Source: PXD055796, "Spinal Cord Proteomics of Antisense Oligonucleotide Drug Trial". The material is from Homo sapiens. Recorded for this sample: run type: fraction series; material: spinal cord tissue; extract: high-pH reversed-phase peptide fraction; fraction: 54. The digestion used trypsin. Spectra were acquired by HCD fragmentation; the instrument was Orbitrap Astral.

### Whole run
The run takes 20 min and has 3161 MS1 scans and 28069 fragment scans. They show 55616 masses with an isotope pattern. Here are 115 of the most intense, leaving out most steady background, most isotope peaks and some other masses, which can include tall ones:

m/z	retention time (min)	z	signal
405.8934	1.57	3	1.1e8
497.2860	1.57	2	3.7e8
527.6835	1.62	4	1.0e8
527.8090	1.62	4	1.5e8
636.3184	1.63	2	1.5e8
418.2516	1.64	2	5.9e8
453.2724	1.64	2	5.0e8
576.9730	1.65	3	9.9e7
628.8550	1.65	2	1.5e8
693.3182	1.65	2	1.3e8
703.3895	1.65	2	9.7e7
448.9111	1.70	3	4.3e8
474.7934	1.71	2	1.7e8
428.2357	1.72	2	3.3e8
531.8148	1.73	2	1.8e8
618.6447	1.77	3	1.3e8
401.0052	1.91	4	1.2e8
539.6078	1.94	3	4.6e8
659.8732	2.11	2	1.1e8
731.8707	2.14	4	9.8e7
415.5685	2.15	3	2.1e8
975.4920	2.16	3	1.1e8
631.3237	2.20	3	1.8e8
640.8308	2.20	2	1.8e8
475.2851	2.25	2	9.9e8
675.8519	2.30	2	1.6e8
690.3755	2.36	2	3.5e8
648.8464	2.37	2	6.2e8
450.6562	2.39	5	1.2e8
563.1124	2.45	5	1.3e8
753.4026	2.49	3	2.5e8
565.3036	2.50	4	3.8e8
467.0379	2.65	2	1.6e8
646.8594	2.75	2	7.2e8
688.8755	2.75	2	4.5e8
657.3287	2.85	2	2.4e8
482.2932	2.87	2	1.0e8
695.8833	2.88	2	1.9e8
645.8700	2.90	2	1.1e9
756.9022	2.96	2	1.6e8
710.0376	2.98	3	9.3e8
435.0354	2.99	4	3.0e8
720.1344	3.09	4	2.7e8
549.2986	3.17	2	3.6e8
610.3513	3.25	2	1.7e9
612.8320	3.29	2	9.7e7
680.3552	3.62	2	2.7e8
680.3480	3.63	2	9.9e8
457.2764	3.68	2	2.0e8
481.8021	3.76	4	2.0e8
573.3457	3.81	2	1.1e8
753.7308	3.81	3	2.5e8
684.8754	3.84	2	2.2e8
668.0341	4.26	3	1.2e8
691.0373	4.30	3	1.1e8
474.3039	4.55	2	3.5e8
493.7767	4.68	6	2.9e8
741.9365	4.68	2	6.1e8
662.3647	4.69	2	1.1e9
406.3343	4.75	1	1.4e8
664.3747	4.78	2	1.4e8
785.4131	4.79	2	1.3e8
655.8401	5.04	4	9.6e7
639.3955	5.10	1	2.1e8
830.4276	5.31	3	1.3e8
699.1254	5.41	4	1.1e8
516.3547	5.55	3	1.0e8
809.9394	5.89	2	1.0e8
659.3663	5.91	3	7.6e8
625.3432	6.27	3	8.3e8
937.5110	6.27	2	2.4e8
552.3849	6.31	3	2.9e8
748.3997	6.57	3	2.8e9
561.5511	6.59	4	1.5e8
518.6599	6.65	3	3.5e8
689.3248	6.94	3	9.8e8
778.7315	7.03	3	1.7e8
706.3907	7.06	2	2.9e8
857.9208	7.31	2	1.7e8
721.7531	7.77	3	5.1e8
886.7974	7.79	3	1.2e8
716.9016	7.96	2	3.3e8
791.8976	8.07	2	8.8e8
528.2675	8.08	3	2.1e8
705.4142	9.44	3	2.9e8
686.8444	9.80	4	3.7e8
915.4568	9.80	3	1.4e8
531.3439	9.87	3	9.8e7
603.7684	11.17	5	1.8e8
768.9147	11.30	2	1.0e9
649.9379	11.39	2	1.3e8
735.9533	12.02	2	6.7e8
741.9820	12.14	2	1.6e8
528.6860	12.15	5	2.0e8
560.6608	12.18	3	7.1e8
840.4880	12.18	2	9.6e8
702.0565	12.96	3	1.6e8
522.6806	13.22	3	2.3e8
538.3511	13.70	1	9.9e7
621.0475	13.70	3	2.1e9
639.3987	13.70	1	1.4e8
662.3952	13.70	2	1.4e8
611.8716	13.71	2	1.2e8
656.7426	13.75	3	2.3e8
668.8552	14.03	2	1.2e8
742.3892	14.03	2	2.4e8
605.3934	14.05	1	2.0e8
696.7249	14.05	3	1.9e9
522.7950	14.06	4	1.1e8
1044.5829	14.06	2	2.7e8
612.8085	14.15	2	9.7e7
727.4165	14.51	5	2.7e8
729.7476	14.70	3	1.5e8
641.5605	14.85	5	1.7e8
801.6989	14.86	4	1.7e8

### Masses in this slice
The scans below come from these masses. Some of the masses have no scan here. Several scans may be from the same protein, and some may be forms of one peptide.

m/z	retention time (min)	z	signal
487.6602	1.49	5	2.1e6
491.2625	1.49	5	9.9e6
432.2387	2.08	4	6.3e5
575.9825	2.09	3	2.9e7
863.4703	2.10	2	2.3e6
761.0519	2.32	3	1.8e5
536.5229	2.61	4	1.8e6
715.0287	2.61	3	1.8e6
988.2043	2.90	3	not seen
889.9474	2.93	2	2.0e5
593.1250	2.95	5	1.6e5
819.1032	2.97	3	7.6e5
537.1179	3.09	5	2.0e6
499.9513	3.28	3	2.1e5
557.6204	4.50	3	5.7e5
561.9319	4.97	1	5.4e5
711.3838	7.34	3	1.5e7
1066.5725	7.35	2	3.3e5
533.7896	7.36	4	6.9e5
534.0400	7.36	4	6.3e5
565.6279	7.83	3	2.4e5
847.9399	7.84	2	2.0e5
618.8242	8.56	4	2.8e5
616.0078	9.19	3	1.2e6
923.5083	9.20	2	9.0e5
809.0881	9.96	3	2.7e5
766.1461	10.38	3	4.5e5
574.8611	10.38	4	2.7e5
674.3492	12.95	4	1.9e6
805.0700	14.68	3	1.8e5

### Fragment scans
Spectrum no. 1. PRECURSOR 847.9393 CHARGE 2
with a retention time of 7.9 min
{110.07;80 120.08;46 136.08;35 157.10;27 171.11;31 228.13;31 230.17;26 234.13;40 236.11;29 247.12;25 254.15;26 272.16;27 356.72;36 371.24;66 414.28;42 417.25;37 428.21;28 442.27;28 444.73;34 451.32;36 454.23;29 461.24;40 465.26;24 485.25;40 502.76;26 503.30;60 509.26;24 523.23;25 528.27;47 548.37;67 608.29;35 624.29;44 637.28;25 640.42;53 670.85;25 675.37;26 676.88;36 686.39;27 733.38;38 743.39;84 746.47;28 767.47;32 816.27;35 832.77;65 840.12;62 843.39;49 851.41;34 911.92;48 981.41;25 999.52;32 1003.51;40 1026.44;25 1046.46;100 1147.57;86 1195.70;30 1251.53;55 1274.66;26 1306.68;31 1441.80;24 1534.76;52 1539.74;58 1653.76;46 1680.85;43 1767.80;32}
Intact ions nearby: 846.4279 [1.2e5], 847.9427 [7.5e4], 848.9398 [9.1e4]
Fragment ions: y4+ 461.24 | y10+ 1147.57
Possible peptides:
  [TMTpro]-AGDVIEVMDATNR [weak, 60%]
Protein: Rho guanine nucleotide exchange factor 4 (ARHGEF4, Q9NR80), if the peptide is right

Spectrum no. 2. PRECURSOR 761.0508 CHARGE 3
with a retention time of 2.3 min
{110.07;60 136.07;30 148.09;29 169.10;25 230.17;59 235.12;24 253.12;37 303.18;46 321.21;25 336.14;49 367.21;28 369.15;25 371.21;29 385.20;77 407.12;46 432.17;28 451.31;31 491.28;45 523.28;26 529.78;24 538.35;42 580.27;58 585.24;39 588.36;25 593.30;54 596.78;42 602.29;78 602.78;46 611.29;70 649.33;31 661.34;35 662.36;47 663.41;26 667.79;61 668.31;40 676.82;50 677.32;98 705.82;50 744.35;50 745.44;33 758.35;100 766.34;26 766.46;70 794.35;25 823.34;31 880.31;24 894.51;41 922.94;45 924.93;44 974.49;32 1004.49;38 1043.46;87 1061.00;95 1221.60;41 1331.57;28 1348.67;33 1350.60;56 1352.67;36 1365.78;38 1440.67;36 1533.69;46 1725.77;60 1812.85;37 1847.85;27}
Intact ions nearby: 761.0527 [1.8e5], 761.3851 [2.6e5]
Fragment ions: y1+ +K[TMTpro] 451.31 | y2+ +S 538.35 | y4+ +VE 766.46 | b7+ 1221.60 | b7++ 611.29 | b8++ +M 676.82 | b9++ +Y 758.35 | b7-H2O++ 602.29 | b7-NH3++ 602.78 | b8-NH3++ 668.31 | b11-H2O+ 1725.77 | b12-H2O+ 1812.85 | imm. H 110.07 | imm. Y 136.07
Possible peptides:
  [TMTpro]-HYRDDETMYVESK[TMTpro] [weak, 45%]
Protein: Actin-related protein 2/3 complex subunit 2 (ARPC2, O15144), if the peptide is right

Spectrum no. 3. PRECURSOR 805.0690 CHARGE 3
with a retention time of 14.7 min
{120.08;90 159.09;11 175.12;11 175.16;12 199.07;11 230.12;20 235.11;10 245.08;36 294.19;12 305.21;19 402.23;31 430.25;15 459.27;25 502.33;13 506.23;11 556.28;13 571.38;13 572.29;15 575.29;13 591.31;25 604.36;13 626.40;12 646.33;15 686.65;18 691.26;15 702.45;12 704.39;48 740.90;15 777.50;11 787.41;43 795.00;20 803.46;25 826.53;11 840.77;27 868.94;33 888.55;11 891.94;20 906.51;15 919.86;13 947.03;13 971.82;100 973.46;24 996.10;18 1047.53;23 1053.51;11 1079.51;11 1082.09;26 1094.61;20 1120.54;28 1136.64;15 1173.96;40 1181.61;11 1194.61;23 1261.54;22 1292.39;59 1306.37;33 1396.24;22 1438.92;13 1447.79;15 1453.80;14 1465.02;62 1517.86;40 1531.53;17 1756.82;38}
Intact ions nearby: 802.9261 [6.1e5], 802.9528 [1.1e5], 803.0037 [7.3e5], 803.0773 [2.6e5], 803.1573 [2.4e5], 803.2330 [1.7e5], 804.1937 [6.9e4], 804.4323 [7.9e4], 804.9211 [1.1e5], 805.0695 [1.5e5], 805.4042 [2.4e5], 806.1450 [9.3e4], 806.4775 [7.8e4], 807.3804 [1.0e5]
Fragment ions: y1+ +R 175.12 | y4+ +IGN 459.27 | y8+ 787.41 | y10+ +DA 973.46 | y11+ +F 1120.54 | b3+ +[TMTpro]-DGN 591.31 | b4+ +L 704.39 | b5+ +V 803.46 | b7+ +ED 1047.53 | b8+ +F 1194.61 | y5-H2O+ 556.28 | imm. F 120.08 | cleaved tag 305.21
Possible peptides:
  [TMTpro]-DGNLVEDFVFDAGVGDIGNR [very strong, 99%]
Protein: L-2-hydroxyglutarate dehydrogenase, mitochondrial (L2HGDH, Q9H9P8)

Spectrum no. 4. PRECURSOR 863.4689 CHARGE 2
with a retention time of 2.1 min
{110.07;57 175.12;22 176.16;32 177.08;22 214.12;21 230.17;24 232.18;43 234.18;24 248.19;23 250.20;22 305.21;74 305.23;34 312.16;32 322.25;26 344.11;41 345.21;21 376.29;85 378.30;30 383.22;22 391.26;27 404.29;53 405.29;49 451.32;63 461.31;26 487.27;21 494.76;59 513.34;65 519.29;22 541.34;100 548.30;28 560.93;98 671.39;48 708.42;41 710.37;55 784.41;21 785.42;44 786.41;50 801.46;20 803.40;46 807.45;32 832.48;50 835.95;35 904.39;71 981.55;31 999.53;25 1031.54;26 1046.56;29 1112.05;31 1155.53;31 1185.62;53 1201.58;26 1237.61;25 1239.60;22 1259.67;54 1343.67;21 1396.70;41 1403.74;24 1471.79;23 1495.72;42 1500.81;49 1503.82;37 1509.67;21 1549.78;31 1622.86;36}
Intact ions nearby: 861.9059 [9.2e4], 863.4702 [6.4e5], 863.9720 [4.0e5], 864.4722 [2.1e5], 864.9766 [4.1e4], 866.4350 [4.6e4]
Fragment ions: y1+ +K[TMTpro] 451.32 | y7+ 1185.62 | b1+ +[TMTpro]-V 404.29 | b2+ +H 541.34 | b4+ +ED 785.42 | a1+ 376.29 | a2+ 513.34 | imm. H 110.07 | cleaved tag 305.21
Possible peptides:
  [TMTpro]-VHEDIEM[Oxidation]TK[TMTpro] [strong, 95%]
Protein: Excitatory amino acid transporter 2 (SLC1A2, P43004)

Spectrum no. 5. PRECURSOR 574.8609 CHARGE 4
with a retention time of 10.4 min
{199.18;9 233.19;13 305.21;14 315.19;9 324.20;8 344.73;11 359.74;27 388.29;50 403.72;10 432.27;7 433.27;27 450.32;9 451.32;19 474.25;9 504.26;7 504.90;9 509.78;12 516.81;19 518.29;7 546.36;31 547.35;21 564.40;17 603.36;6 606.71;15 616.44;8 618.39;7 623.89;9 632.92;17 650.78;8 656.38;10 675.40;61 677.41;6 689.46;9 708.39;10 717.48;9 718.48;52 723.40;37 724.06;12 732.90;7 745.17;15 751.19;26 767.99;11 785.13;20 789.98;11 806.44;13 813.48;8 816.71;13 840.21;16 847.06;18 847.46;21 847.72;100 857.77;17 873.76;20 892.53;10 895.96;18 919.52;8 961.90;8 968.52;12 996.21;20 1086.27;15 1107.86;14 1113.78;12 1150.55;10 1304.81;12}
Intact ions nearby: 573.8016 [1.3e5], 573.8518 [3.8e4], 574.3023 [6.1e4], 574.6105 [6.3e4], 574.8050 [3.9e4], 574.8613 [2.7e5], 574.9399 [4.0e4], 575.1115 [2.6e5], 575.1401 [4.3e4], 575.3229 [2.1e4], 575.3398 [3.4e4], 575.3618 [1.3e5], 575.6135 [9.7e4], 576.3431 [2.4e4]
Fragment ions: y1+ +K[TMTpro] 451.32 | y2+ +L 564.40 | y4+ +PG 718.48 | y4++ 359.74 | y6++ +NK[TMTpro] 632.92 | y7++ +L 689.46 | b1+ +[TMTpro]-Q 433.27 | b2+ +L 546.36 | b3+ +E 675.40 | b4+ +M 806.44 | b5+ +I 919.52 | b8++ +LNK[TMTpro] 789.98 | cleaved tag 305.21
Possible peptides:
  [TMTpro]-QLEMILNK[TMTpro]PGLK[TMTpro] [very strong, 99%]
Protein: Aldo-keto reductase family 1 member C1 (AKR1C1, Q04828) (or a close relative)

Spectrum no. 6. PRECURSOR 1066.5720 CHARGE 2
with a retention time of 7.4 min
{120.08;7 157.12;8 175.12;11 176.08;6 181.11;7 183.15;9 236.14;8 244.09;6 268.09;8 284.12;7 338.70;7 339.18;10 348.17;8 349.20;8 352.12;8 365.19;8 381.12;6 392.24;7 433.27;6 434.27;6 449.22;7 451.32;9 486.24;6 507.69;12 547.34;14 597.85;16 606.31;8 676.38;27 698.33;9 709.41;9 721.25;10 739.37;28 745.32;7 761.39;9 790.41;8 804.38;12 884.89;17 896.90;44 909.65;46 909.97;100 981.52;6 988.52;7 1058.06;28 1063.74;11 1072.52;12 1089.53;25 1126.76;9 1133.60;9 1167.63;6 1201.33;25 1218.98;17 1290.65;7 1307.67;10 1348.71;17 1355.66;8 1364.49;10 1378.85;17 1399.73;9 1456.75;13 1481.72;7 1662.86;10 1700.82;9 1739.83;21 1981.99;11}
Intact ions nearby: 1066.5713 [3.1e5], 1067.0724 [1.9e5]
Fragment ions: y1+ +K[TMTpro] 451.32 | y3+ +EE 709.41 | y9+ 1456.75 | b1+ +[TMTpro]-E 434.27 | b2+ +I 547.34 | b3+ +E 676.38 | b4+ +N 790.41 | y7-H2O++ 606.31 | precursor-NH3++ 1058.06
Possible peptides:
  [TMTpro]-EIENLTQQYEEK[TMTpro] [strong, 90%]
Protein: Myosin-11 (MYH11, P35749)

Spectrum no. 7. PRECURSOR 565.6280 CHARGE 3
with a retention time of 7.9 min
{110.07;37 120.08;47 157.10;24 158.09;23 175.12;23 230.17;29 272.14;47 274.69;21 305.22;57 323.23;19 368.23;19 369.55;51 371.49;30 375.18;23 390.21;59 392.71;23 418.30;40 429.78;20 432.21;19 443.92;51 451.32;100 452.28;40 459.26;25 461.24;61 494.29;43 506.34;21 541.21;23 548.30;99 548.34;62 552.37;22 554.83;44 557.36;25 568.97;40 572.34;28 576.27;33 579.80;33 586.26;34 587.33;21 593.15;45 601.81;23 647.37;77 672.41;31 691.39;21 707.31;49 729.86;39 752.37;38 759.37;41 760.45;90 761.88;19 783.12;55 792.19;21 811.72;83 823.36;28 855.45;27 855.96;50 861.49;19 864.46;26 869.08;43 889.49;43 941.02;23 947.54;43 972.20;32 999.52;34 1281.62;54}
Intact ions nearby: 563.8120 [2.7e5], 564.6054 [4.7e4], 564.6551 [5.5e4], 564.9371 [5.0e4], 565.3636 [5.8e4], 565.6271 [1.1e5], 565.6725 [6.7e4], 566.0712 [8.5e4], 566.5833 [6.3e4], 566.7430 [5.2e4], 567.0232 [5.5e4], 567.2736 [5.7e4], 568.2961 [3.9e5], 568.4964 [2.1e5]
Fragment ions: y1+ +R 175.12 | y3+ +TN 390.21 | y4+ +A 461.24 | y5+ +D 576.27 | y6+ +M 707.31 | b3+ +[TMTpro]-AGD 548.30 | b4+ +V 647.37 | b5+ +I 760.45 | b6+ +E 889.49 | y1-NH3+ 158.09 | y2-NH3+ 272.14 | a6+ 861.49
Possible peptides:
  [TMTpro]-AGDVIEVMDATNR [very strong, 99%]
Protein: Rho guanine nucleotide exchange factor 4 (ARHGEF4, Q9NR80)

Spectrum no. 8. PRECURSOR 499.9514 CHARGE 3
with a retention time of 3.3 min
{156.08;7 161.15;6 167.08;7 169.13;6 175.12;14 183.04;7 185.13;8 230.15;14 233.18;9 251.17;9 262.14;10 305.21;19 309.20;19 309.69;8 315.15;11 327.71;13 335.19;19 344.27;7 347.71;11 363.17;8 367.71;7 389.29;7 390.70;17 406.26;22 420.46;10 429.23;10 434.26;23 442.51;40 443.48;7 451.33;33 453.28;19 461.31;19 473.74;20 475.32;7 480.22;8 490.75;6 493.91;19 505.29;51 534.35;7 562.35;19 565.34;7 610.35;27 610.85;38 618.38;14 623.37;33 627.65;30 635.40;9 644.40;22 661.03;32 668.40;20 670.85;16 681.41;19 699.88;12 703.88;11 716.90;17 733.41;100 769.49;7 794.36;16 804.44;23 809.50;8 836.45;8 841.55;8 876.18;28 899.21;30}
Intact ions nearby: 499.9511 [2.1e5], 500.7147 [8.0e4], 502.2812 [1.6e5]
Fragment ions: y1+ +K[TMTpro] 451.33 | y3+ +GD 623.37 | y4++ +A 347.71 | b1+ +[TMTpro]-E 434.26 | b2+ +A 505.29 | b3+ +L 618.38 | b4+ +D 733.41 | b5+ +A 804.44 | a1+ 406.26 | cleaved tag 305.21
Possible peptides:
  [TMTpro]-EALDAAGDK[TMTpro] [very strong, 99%]
Protein: Thioredoxin (TXN, P10599)

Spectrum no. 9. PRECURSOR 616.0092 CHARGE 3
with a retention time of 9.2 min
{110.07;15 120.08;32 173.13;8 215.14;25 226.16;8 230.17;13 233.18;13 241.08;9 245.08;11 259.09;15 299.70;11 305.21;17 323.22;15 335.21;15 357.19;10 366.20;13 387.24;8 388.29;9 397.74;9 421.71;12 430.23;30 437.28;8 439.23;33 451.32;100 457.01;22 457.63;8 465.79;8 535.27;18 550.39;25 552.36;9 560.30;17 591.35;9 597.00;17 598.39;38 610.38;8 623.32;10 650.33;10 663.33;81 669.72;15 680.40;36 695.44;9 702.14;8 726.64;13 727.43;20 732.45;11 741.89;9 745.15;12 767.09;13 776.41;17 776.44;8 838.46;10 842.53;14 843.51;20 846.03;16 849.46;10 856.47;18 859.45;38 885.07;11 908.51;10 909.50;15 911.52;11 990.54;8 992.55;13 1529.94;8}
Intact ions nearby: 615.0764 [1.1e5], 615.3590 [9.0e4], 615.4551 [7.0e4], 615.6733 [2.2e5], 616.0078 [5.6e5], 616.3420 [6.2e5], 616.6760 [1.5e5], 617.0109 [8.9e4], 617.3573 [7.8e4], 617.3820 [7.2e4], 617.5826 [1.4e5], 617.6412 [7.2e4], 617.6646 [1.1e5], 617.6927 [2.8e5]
Fragment ions: y1+ +K[TMTpro] 451.32 | y1++ 226.16 | y2+ +F 598.39 | y2++ 299.70 | y3+ +E 727.43 | y4+ +E 856.47 | b2+ +[TMTpro]-DD 535.27 | b3+ +Q 663.33 | b4+ +I 776.41 | b6+ +TL 990.54 | y4-H2O+ 838.46 | b5-H2O+ 859.45 | imm. F 120.08 | cleaved tag 305.21
Possible peptides:
  [TMTpro]-DDQITLEEFK[TMTpro] [very strong, 99%]
Protein: Hippocalcin-like protein 4 (HPCAL4, Q9UM19)

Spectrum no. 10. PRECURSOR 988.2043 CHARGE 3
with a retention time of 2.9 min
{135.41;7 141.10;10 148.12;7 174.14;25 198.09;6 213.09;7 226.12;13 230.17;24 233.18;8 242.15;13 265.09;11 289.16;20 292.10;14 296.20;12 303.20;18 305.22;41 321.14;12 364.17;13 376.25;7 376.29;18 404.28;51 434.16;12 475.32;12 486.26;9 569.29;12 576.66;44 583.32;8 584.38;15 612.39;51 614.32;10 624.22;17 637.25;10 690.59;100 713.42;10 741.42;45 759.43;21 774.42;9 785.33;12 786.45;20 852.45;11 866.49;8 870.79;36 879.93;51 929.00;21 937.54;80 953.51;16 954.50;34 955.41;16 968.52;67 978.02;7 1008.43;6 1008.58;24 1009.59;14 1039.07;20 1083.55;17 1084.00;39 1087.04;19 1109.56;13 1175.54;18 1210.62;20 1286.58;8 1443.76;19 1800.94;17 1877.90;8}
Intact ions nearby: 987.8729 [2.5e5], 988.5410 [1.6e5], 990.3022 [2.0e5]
Fragment ions: y6+ 954.50 | y7+ +E 1083.55 | y11++ 929.00 | b1+ +[TMTpro]-V 404.28 | b2+ +A 475.32 | b3+ +H 612.39 | b4+ +E 741.42 | b6+ +PV 937.54 | b7+ +A 1008.58 | y12-H2O++ 968.52 | b14-H2O++ 1039.07 | a1+ 376.29 | a3+ 584.38 | a4+ 713.42 | cleaved tag 305.22
Possible peptides:
  [TMTpro]-VAHEPVAPPEDK[TMTpro]ESESEAK[TMTpro] isolated at M+1 [very strong, 99%]
Protein: Phosphatidate cytidylyltransferase 2 (CDS2, O95674)

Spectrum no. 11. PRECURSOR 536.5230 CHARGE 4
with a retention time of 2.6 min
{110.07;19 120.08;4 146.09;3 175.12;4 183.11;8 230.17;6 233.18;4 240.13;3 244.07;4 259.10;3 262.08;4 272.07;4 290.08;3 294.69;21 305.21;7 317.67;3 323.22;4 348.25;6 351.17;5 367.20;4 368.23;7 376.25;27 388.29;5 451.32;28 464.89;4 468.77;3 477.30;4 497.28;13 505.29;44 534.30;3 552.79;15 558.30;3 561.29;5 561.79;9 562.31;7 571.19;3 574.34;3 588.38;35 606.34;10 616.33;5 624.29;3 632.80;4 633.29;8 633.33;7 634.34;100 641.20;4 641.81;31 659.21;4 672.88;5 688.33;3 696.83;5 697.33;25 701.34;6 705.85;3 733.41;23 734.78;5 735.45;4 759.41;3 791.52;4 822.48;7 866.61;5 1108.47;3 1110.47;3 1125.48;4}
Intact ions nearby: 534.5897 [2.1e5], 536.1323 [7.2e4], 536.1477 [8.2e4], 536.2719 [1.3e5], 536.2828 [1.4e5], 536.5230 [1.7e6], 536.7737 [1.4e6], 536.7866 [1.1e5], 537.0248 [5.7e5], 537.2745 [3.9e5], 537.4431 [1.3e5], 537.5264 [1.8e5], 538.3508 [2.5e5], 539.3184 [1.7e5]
Fragment ions: y1+ +K[TMTpro] 451.32 | y2+ +H 588.38 | y2++ 294.69 | y3+ +F 735.45 | y3++ 368.23 | y4+ +S 822.48 | y5++ +N 468.77 | y6++ +G 497.28 | y7++ +E 561.79 | y8++ +C[Carbamidomethyl] 641.81 | y9++ +Q 705.85 | b1+ +[TMTpro]-A 376.25 | b2+ +E 505.29 | b3+ +E 634.34 | b4+ +V 733.41 | y7-H2O++ 552.79 | y8-H2O++ 632.80 | y8-NH3++ 633.29 | y9-H2O++ 696.83 | y9-NH3++ 697.33 | b3-H2O+ 616.33 | a1+ 348.25 | a2+ 477.30 | a3+ 606.34 | internal-C[Carbamidomethyl]E-CO 262.08 | internal-C[Carbamidomethyl]E-H2O 272.07 | internal-C[Carbamidomethyl]E 290.08 | imm. H 110.07 | imm. F 120.08 | cleaved tag 305.21
Possible peptides:
  [TMTpro]-AEEVQC[Carbamidomethyl]EGNSFHK[TMTpro] [very strong, 99%]
Protein: Cysteine and glycine-rich protein 1 (CSRP1, P21291)

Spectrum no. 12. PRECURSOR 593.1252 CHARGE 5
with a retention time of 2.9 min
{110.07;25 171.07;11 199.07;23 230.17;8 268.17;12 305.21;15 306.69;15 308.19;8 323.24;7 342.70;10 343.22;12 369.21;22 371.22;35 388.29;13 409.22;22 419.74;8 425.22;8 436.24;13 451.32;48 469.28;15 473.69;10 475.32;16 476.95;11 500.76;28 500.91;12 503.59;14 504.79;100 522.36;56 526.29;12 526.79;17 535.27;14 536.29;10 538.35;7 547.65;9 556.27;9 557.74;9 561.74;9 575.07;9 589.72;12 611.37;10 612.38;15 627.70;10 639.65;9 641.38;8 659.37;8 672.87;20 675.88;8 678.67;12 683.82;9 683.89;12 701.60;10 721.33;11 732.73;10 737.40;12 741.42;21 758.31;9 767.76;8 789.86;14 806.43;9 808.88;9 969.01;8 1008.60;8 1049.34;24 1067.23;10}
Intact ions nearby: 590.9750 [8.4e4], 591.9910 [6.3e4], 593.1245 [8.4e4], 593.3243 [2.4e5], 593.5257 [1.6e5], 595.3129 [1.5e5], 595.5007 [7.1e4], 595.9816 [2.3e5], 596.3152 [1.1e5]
Fragment ions: y1+ +K[TMTpro] 451.32 | y2+ +A 522.36 | b2+ +[TMTpro]-VA 475.32 | b3+ +H 612.38 | b3++ 306.69 | b4+ +E 741.42 | b4++ 371.22 | b5++ +P 419.74 | b6++ +V 469.28 | b7+ +A 1008.60 | b7++ 504.79 | y12-NH3++ 969.01 | precursor-NH3^5 589.72 | internal-PVA 268.17 | internal-EDK[TMTpro]E 806.43 | imm. H 110.07 | cleaved tag 305.21
Possible peptides:
  [TMTpro]-VAHEPVAPPEDK[TMTpro]ESESEAK[TMTpro] [strong, 90%]
Protein: Phosphatidate cytidylyltransferase 2 (CDS2, O95674)

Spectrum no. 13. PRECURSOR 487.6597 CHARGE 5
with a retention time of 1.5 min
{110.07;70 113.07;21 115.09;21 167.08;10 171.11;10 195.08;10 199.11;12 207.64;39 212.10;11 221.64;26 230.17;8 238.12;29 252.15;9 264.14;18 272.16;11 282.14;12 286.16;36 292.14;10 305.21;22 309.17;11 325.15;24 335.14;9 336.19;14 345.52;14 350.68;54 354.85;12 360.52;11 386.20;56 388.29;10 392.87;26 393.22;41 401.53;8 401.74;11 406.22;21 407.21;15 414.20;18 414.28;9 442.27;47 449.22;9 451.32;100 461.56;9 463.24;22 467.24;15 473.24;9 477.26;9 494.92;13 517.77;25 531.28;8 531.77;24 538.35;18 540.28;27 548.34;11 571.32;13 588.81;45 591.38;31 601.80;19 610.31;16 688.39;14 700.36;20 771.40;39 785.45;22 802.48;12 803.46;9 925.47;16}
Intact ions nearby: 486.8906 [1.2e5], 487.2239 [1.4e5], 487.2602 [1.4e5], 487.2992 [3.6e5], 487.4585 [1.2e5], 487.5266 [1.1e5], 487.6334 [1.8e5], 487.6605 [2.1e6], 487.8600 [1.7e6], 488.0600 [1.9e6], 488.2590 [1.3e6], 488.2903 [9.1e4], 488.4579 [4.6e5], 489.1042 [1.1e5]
Fragment ions: y1+ +K[TMTpro] 451.32 | y2+ +S 538.35 | y5+ +PN[Ammonia-loss]A 803.46 | b1+ +[TMTpro]-H 442.27 | b1++ 221.64 | b2+ +E 571.32 | b2++ 286.16 | b3+ +E 700.36 | b3++ 350.68 | b4+ +A 771.40 | b4++ 386.20 | b6+ +PG 925.47 | b6++ 463.24 | b7++ +H 531.77 | b7+++ 354.85 | y3-H2O+ 591.38 | y4-H2O+ 688.39 | y5-H2O+ 785.45 | y5-H2O++ 393.22 | a1+ 414.28 | internal-PN[Ammonia-loss]-CO 167.08 | internal-PT-CO 171.11 | internal-PN[Ammonia-loss] 195.08 | internal-PT 199.11 | internal-NP 212.10 | internal-PGH 292.14 | internal-PTTN 414.20 | imm. H 110.07 | cleaved tag 305.21
Possible peptides:
  [TMTpro]-HEEAPGHRPTTNPN[Ammonia-loss]ASK[TMTpro] [weak, 45%]
  [TMTpro]-HEEAPGHRPTTN[Ammonia-loss]PNASK[TMTpro] [very weak, 25%]
Protein: Cysteine and glycine-rich protein 1 (CSRP1, P21291), if the peptide is right

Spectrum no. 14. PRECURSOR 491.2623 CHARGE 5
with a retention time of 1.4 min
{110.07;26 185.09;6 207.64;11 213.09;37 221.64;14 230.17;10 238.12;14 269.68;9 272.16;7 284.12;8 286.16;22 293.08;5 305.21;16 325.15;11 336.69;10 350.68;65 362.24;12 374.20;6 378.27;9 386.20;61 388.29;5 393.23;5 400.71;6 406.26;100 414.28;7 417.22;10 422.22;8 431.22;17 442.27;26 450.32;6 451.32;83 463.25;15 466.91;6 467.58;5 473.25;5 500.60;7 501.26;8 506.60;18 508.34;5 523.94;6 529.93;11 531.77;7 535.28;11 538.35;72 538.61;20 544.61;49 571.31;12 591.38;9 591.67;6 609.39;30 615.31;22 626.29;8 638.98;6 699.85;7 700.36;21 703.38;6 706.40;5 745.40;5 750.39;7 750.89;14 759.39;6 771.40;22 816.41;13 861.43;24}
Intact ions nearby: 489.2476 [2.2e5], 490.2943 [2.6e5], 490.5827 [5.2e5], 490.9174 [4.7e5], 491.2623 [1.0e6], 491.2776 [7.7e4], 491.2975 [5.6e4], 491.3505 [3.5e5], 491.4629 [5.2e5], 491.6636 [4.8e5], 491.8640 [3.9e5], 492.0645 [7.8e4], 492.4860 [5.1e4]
Fragment ions: y1+ +K[TMTpro] 451.32 | y2+ +S 538.35 | y2++ 269.68 | y3+ +A 609.39 | b1+ +[TMTpro]-H 442.27 | b1++ 221.64 | b2+ +E 571.31 | b2++ 286.16 | b3+ +E 700.36 | b3++ 350.68 | b4+ +A 771.40 | b4++ 386.20 | b7++ +PGH 531.77 | b11++ 759.39 | b11+++ 506.60 | b12++ +N 816.41 | b12+++ 544.61 | b14+++ +PN[Deamidated] 615.31 | b15+++ +A 638.98 | y3-H2O+ 591.38 | y4-H2O+ 706.40 | b10-H2O++ 699.85 | b11-H2O++ 750.39 | b11-NH3++ 750.89 | a1+ 414.28 | internal-PN[Deamidated]-CO 185.09 | internal-PN[Deamidated] 213.09 | internal-PN[Deamidated]A 284.12 | imm. H 110.07 | cleaved tag 305.21
Possible peptides:
  [TMTpro]-HEEAPGHRPTTNPN[Deamidated]ASK[TMTpro] [moderate, 80%]
  [TMTpro]-HEEAPGHRPTTN[Deamidated]PNASK[TMTpro] [very weak, 15%]
Protein: Cysteine and glycine-rich protein 1 (CSRP1, P21291)

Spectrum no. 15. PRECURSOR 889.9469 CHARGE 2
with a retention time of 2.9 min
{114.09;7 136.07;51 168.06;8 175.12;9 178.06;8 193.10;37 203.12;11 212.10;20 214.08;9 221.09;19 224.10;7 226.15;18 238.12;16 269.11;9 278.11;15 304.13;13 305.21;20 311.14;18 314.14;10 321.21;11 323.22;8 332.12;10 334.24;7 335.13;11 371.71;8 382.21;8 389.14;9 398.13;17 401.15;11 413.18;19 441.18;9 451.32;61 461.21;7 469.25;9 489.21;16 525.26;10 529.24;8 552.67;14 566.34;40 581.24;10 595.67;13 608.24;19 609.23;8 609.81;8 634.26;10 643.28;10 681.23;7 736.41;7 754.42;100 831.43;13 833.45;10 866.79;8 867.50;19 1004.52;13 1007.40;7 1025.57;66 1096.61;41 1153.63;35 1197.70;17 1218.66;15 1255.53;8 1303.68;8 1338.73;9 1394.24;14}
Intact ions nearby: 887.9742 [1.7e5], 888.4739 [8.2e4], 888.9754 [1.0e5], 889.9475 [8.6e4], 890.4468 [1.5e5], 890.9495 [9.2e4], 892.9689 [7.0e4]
Fragment ions: y1+ +K[TMTpro] 451.32 | y2+ +D 566.34 | y4+ +ST 754.42 | y5+ +L 867.50 | y7+ +GT 1025.57 | y8+ +A 1096.61 | y9+ +G 1153.63 | b2+ +GY 221.09 | b3+ +G 278.11 | b4+ +Y 441.18 | y4-H2O+ 736.41 | b6-H2O+ 608.24 | b6-NH3+ 609.23 | a2+ 193.10 | a4+ 413.18 | internal-GQGA 314.14 | imm. Y 136.07 | cleaved tag 305.21
Possible peptides:
  GYGYGQGAGTLSTDK[TMTpro] [very strong, 99%]
Protein: Cysteine and glycine-rich protein 1 (CSRP1, P21291)

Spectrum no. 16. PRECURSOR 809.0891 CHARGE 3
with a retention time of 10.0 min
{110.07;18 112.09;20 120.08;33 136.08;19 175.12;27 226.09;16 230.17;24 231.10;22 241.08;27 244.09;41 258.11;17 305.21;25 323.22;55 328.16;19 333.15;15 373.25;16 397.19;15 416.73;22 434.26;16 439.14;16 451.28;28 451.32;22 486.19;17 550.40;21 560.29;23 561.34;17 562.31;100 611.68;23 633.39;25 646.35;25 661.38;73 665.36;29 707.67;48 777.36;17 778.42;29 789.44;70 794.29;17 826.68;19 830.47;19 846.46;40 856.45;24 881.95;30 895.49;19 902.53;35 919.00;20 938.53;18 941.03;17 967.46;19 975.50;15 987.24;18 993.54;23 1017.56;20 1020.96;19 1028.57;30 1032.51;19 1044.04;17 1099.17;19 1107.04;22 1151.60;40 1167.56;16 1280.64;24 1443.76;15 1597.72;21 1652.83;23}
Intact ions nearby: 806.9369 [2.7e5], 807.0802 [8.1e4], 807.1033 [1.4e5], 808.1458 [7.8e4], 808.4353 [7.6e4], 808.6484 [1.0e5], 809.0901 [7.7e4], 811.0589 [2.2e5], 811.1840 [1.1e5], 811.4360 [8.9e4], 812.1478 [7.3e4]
Fragment ions: y1+ +R 175.12 | y5+ 646.35 | y7+ +SI 846.46 | y8+ +F 993.54 | y10+ +TG 1151.60 | y11+ +E 1280.64 | b1+ +[TMTpro]-E 434.26 | b2+ +Q 562.31 | b3+ +V 661.38 | b4+ +Q 789.44 | b5+ +L 902.53 | b6+ +D 1017.56 | a3+ 633.39 | imm. R-NH3 112.09 | imm. F 120.08 | cleaved tag 305.21
Possible peptides:
  [TMTpro]-EQVQLDQETGFSITELQR [very strong, 99%]
Protein: Rho guanine nucleotide exchange factor 4 (ARHGEF4, Q9NR80)

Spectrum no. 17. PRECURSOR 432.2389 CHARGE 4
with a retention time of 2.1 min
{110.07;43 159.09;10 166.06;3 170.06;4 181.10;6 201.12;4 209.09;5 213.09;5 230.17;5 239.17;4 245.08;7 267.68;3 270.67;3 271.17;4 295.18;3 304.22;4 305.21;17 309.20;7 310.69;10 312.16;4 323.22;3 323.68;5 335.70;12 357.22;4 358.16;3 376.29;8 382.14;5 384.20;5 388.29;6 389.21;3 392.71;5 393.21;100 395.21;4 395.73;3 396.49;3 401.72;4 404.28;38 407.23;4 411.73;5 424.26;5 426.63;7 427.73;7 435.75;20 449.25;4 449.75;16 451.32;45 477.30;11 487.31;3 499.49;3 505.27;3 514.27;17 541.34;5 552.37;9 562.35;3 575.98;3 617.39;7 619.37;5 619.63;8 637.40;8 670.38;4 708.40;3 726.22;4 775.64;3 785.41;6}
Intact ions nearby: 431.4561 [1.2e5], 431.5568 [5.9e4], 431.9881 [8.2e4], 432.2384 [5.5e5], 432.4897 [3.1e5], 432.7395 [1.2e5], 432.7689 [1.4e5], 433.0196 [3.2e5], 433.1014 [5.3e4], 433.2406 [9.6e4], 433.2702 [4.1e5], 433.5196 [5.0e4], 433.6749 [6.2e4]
The same neutral mass as scan 4, at another charge and at about the same time. Recurring here: that scan's b1+, b2+, b4+ and y1+.
Fragment ions: y1+ +K[TMTpro] 451.32 | y2+ +T 552.37 | b1+ +[TMTpro]-V 404.28 | b2+ +H 541.34 | b2++ 271.17 | b3+ +E 670.38 | b3++ 335.70 | b4+ +D 785.41 | b4++ 393.21 | b5++ +I 449.75 | b6++ +E 514.27 | y2-H2O++ 267.68 | b4-H2O++ 384.20 | b6-H2O++ 505.27 | a1+ 376.29 | precursor-H2O++++ 427.73 | precursor+++ 575.98 | internal-ED 245.08 | internal-EDI 358.16 | internal-HED 382.14 | imm. H 110.07 | cleaved tag 305.21
Possible peptides:
  [TMTpro]-VHEDIEM[Oxidation]TK[TMTpro] [very strong, 99%]
Protein: Excitatory amino acid transporter 2 (SLC1A2, P43004)

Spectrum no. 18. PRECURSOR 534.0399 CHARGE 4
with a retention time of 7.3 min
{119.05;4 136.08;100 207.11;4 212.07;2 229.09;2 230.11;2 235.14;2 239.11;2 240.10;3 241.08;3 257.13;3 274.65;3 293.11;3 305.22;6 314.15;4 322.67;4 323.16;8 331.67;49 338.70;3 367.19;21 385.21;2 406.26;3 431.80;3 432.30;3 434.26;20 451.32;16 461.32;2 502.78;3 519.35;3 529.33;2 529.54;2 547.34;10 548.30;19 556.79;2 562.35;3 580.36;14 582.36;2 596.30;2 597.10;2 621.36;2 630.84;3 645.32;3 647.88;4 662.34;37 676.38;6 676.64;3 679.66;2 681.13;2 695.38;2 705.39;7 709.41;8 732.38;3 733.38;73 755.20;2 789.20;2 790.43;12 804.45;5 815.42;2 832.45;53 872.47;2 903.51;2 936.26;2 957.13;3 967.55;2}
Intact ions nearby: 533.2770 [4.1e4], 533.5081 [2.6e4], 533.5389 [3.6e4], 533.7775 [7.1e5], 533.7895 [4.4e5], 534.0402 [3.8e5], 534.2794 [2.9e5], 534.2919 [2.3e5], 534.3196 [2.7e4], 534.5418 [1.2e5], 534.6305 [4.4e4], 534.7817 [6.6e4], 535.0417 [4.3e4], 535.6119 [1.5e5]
Fragment ions: y1+ +K[TMTpro] 451.32 | y2+ +E 580.36 | y3+ +E 709.41 | y4+ +Y 872.47 | b1+ +[TMTpro]-E 434.26 | b2+ +I 547.34 | b3+ +E 676.38 | b4+ +N 790.43 | b5+ +L 903.51 | y2-H2O+ 562.35 | b2-H2O+ 529.33 | a1+ 406.26 | a2+ 519.35 | precursor-NH3++++ 529.54 | imm. Y 136.08 | cleaved tag 305.22
Possible peptides:
  [TMTpro]-EIENLTQQYEEK[TMTpro] isolated at M+1 [very strong, 99%]
Protein: Myosin-11 (MYH11, P35749)

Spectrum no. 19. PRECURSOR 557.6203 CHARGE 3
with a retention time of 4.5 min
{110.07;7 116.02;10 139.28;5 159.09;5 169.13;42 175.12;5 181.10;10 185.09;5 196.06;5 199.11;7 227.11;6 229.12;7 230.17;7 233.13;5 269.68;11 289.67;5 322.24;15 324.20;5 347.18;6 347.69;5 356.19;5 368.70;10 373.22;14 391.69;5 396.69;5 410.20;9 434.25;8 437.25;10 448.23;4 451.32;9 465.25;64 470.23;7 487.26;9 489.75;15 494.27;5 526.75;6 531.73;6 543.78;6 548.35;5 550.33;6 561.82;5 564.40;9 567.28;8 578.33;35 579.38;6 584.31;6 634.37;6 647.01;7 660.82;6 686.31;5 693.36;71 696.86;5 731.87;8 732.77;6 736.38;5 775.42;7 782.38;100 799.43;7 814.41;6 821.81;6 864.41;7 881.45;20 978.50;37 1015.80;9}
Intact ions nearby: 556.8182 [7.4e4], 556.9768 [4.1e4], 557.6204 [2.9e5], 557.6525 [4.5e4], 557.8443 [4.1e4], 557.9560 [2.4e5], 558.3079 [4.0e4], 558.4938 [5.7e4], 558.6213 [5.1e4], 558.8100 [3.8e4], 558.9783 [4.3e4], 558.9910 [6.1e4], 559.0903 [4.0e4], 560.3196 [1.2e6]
Fragment ions: y1+ +R 175.12 | y3+ +PT 373.22 | y4+ +N 487.26 | y5+ +P 584.31 | y7+ +DT[Dehydrated] 782.38 | y7++ 391.69 | y8+ +V 881.45 | y9+ +P 978.50 | y9++ 489.75 | b1+ +[TMTpro]-C[Carbamidomethyl] 465.25 | b2+ +L 578.33 | b3+ +D 693.36 | y3-NH3+ 356.19 | y4-NH3+ 470.23 | y5-NH3+ 567.28 | y8-NH3+ 864.41 | a1+ 437.25 | a2+ 550.33 | internal-T[Dehydrated]P 181.10 | internal-PT 199.11 | internal-LD 229.12
Possible peptides:
  [TMTpro]-C[Carbamidomethyl]LDPVDT[Dehydrated]PNPTR [weak, 55%]
  [TMTpro]-C[Carbamidomethyl]LDPVD[Dehydrated]TPNPTR [very weak, 35%]
Protein: Antileukoproteinase (SLPI, P03973)

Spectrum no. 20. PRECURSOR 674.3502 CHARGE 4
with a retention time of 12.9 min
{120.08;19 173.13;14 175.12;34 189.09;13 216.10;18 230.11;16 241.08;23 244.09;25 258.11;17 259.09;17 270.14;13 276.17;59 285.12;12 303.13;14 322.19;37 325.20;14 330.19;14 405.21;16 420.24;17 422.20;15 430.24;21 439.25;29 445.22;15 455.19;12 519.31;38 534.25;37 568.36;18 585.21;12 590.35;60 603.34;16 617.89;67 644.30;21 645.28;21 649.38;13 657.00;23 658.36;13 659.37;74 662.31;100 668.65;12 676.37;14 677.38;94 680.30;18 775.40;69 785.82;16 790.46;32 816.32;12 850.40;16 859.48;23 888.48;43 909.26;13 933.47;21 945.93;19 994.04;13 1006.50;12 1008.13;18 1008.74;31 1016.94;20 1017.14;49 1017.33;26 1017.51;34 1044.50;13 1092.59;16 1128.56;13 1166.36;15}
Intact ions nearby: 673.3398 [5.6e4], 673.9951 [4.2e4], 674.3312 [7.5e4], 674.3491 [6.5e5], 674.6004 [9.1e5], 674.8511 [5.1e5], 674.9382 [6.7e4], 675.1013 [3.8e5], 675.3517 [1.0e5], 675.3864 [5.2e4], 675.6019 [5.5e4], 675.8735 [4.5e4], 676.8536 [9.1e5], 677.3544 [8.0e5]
Fragment ions: y1+ +R 175.12 | y2+ +T 276.17 | y3+ +E 405.21 | y4+ +E 534.25 | y5+ +Q 662.31 | y6+ +L 775.40 | y7+ +L 888.48 | y8+ +E 1017.51 | b1+ +[TMTpro]-D 420.24 | b2+ +V 519.31 | b3+ +A 590.35 | b4+ +S 677.38 | b5+ +L 790.46 | b8+ +SSQ 1092.59 | y5-H2O+ 644.30 | y5-NH3+ 645.28 | y9-NH3+ 1128.56 | b4-H2O+ 659.37 | b6-H2O+ 859.48 | a4+ 649.38 | internal-SQ 216.10 | internal-TQ 230.11 | internal-EE-H2O 241.08 | internal-QD 244.09 | internal-QE 258.11 | internal-EE 259.09 | internal-SSQ-H2O 285.12 | internal-SSQ 303.13
Possible peptides:
  [TMTpro]-DVASLSSQLQDTQELLQEETR [very strong, 99%]
Protein: Myosin-11 (MYH11, P35749)

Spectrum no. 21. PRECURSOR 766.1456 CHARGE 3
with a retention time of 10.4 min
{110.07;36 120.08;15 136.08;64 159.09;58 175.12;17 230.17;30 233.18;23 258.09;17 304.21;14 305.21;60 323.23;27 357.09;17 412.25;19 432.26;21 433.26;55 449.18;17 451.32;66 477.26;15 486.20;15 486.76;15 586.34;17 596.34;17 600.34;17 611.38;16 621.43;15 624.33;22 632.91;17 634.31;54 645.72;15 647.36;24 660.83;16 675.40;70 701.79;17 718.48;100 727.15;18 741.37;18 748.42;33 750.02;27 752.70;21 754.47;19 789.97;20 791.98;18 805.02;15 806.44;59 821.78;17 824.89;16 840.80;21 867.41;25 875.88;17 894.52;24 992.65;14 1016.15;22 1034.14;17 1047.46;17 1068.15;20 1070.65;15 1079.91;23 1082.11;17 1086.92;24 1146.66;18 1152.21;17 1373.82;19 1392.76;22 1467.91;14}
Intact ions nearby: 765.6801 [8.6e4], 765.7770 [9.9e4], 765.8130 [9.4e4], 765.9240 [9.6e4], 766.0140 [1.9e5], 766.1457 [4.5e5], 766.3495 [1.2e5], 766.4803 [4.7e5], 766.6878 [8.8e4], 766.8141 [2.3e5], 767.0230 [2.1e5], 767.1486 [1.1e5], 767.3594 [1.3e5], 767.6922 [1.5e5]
The same neutral mass as scan 5, at another charge and at about the same time. The peaks in common include that scan's b3+, b4+, b8++, y1+, y4+ and y6++.
Fragment ions: y1+ +K[TMTpro] 451.32 | y3+ +GL 621.43 | y4+ +P 718.48 | y6++ +NK[TMTpro] 632.91 | b3+ +[TMTpro]-QLE 675.40 | b4+ +M 806.44 | b7+ +ILN 1146.66 | b8++ +K[TMTpro] 789.97 | cleaved tag 305.21
Possible peptides:
  [TMTpro]-QLEMILNK[TMTpro]PGLK[TMTpro] [very strong, 99%]
Protein: Aldo-keto reductase family 1 member C1 (AKR1C1, Q04828) (or a close relative)

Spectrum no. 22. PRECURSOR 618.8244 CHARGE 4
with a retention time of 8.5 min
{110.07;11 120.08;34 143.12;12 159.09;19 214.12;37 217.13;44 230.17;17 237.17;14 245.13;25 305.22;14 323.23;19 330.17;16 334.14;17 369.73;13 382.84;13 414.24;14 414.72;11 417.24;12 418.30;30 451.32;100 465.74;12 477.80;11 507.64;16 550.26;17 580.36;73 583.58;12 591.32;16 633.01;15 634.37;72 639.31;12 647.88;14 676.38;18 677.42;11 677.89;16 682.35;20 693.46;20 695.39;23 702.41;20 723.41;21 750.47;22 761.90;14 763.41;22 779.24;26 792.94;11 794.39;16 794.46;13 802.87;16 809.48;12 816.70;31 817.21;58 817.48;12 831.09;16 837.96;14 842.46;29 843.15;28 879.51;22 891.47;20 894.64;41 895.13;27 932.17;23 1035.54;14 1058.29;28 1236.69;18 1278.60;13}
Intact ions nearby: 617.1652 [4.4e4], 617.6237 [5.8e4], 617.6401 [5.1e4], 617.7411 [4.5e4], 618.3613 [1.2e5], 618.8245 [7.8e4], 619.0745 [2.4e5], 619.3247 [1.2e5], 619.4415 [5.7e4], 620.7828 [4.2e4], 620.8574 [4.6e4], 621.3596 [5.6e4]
Fragment ions: y1+ +K[TMTpro] 451.32 | y2+ +E 580.36 | y3+ +L 693.46 | y4+ +G 750.47 | y5+ +E 879.51 | b1+ +[TMTpro]-L 418.30 | b3+ +TD 634.37 | b4+ +E 763.41 | b5+ +Q 891.47 | internal-FEG 334.14 | imm. F 120.08 | cleaved tag 305.22
Possible peptides:
  [TMTpro]-LTDEQGEGSQPFEGLEK[TMTpro] [very strong, 99%]
Protein: Autophagy-related protein 2 homolog B (ATG2B, Q96BY7)

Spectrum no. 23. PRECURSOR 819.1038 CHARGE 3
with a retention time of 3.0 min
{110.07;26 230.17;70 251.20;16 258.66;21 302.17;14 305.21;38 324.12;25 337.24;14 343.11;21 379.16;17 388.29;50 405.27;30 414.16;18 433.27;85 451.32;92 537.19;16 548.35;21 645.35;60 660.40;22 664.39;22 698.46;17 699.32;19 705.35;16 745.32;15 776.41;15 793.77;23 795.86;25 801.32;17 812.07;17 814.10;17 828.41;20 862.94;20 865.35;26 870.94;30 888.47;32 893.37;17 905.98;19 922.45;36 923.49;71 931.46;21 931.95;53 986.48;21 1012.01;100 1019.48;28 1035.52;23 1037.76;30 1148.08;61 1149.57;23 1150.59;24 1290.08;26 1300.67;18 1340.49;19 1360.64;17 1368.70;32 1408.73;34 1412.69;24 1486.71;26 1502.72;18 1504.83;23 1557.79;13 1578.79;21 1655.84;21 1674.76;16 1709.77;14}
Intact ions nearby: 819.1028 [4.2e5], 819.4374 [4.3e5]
Fragment ions: y1+ +K[TMTpro] 451.32 | y5+ 923.49 | y10++ 905.98 | y12++ +PD 1012.01 | b1+ +[TMTpro]-Q 433.27 | b3+ +PD 645.35 | b6+ +PDE 986.48 | a1+ 405.27 | internal-PDENK[TMTpro] 888.47 | cleaved tag 305.21
Possible peptides:
  [TMTpro]-QPDPDENK[TMTpro]PMEDK[TMTpro] [strong, 90%]
Protein: Calpastatin (CAST, P20810)

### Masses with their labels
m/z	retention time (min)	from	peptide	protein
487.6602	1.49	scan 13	[TMTpro]-HEEAPGHRPTTNPN[Ammonia-loss]ASK[TMTpro] (only a guess)	CSRP1, if the peptide is right
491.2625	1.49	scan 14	[TMTpro]-HEEAPGHRPTTNPN[Deamidated]ASK[TMTpro] (site uncertain)	CSRP1
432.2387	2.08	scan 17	[TMTpro]-VHEDIEM[Oxidation]TK[TMTpro]	SLC1A2
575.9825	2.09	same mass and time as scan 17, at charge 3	[TMTpro]-VHEDIEM[Oxidation]TK[TMTpro]	SLC1A2
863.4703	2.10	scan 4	[TMTpro]-VHEDIEM[Oxidation]TK[TMTpro]	SLC1A2
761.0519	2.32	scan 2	[TMTpro]-HYRDDETMYVESK[TMTpro] (only a guess)	ARPC2, if the peptide is right
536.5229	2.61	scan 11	[TMTpro]-AEEVQC[Carbamidomethyl]EGNSFHK[TMTpro]	CSRP1
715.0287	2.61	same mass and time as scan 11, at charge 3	[TMTpro]-AEEVQC[Carbamidomethyl]EGNSFHK[TMTpro]	CSRP1
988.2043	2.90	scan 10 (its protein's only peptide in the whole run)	[TMTpro]-VAHEPVAPPEDK[TMTpro]ESESEAK[TMTpro] isolated at M+1	CDS2 (rests on one peptide)
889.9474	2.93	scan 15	GYGYGQGAGTLSTDK[TMTpro]	CSRP1
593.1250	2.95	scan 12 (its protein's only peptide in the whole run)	[TMTpro]-VAHEPVAPPEDK[TMTpro]ESESEAK[TMTpro]	CDS2 (rests on one peptide)
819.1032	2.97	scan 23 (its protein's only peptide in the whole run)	[TMTpro]-QPDPDENK[TMTpro]PMEDK[TMTpro]	CAST (rests on one peptide)
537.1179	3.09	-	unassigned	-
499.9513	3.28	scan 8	[TMTpro]-EALDAAGDK[TMTpro]	TXN
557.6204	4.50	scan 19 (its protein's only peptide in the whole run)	[TMTpro]-C[Carbamidomethyl]LDPVDT[Dehydrated]PNPTR (site uncertain)	SLPI (rests on one peptide)
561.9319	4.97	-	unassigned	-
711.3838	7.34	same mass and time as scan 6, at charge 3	[TMTpro]-EIENLTQQYEEK[TMTpro]	MYH11
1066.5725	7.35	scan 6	[TMTpro]-EIENLTQQYEEK[TMTpro]	MYH11
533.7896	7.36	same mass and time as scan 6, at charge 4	[TMTpro]-EIENLTQQYEEK[TMTpro]	MYH11
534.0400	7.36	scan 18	[TMTpro]-EIENLTQQYEEK[TMTpro] isolated at M+1	MYH11
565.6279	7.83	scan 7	[TMTpro]-AGDVIEVMDATNR	ARHGEF4
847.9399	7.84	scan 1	[TMTpro]-AGDVIEVMDATNR (uncertain)	ARHGEF4, if the peptide is right
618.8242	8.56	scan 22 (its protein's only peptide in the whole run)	[TMTpro]-LTDEQGEGSQPFEGLEK[TMTpro]	ATG2B (rests on one peptide)
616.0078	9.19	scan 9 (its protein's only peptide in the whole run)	[TMTpro]-DDQITLEEFK[TMTpro]	HPCAL4 (rests on one peptide)
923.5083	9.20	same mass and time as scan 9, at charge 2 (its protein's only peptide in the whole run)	[TMTpro]-DDQITLEEFK[TMTpro]	HPCAL4 (rests on one peptide)
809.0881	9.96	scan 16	[TMTpro]-EQVQLDQETGFSITELQR	ARHGEF4
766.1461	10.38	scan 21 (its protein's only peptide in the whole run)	[TMTpro]-QLEMILNK[TMTpro]PGLK[TMTpro]	AKR1C1 (or a close relative) (rests on one peptide)
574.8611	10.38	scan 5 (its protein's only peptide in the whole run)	[TMTpro]-QLEMILNK[TMTpro]PGLK[TMTpro]	AKR1C1 (or a close relative) (rests on one peptide)
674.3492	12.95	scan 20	[TMTpro]-DVASLSSQLQDTQELLQEETR	MYH11
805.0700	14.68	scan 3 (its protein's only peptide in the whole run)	[TMTpro]-DGNLVEDFVFDAGVGDIGNR	L2HGDH (rests on one peptide)

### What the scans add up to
- Scans 6, 18 and 20: 2 peptides of Myosin-11 (MYH11, P35749). These scans cover residues 1309-1329 and 1400-1411 of its 1972 residues.
- Scans 7 and 16: 2 peptides of Rho guanine nucleotide exchange factor 4 (ARHGEF4, Q9NR80). These scans cover residues 217-229 and 606-623 of its 690 residues. Scan 1 may belong here too.
- Scans 11, 14 and 15: 3 peptides of Cysteine and glycine-rich protein 1 (CSRP1, P21291). These scans cover residues 20-32, 70-84 and 92-108 of its 193 residues. Scan 13 may belong here too.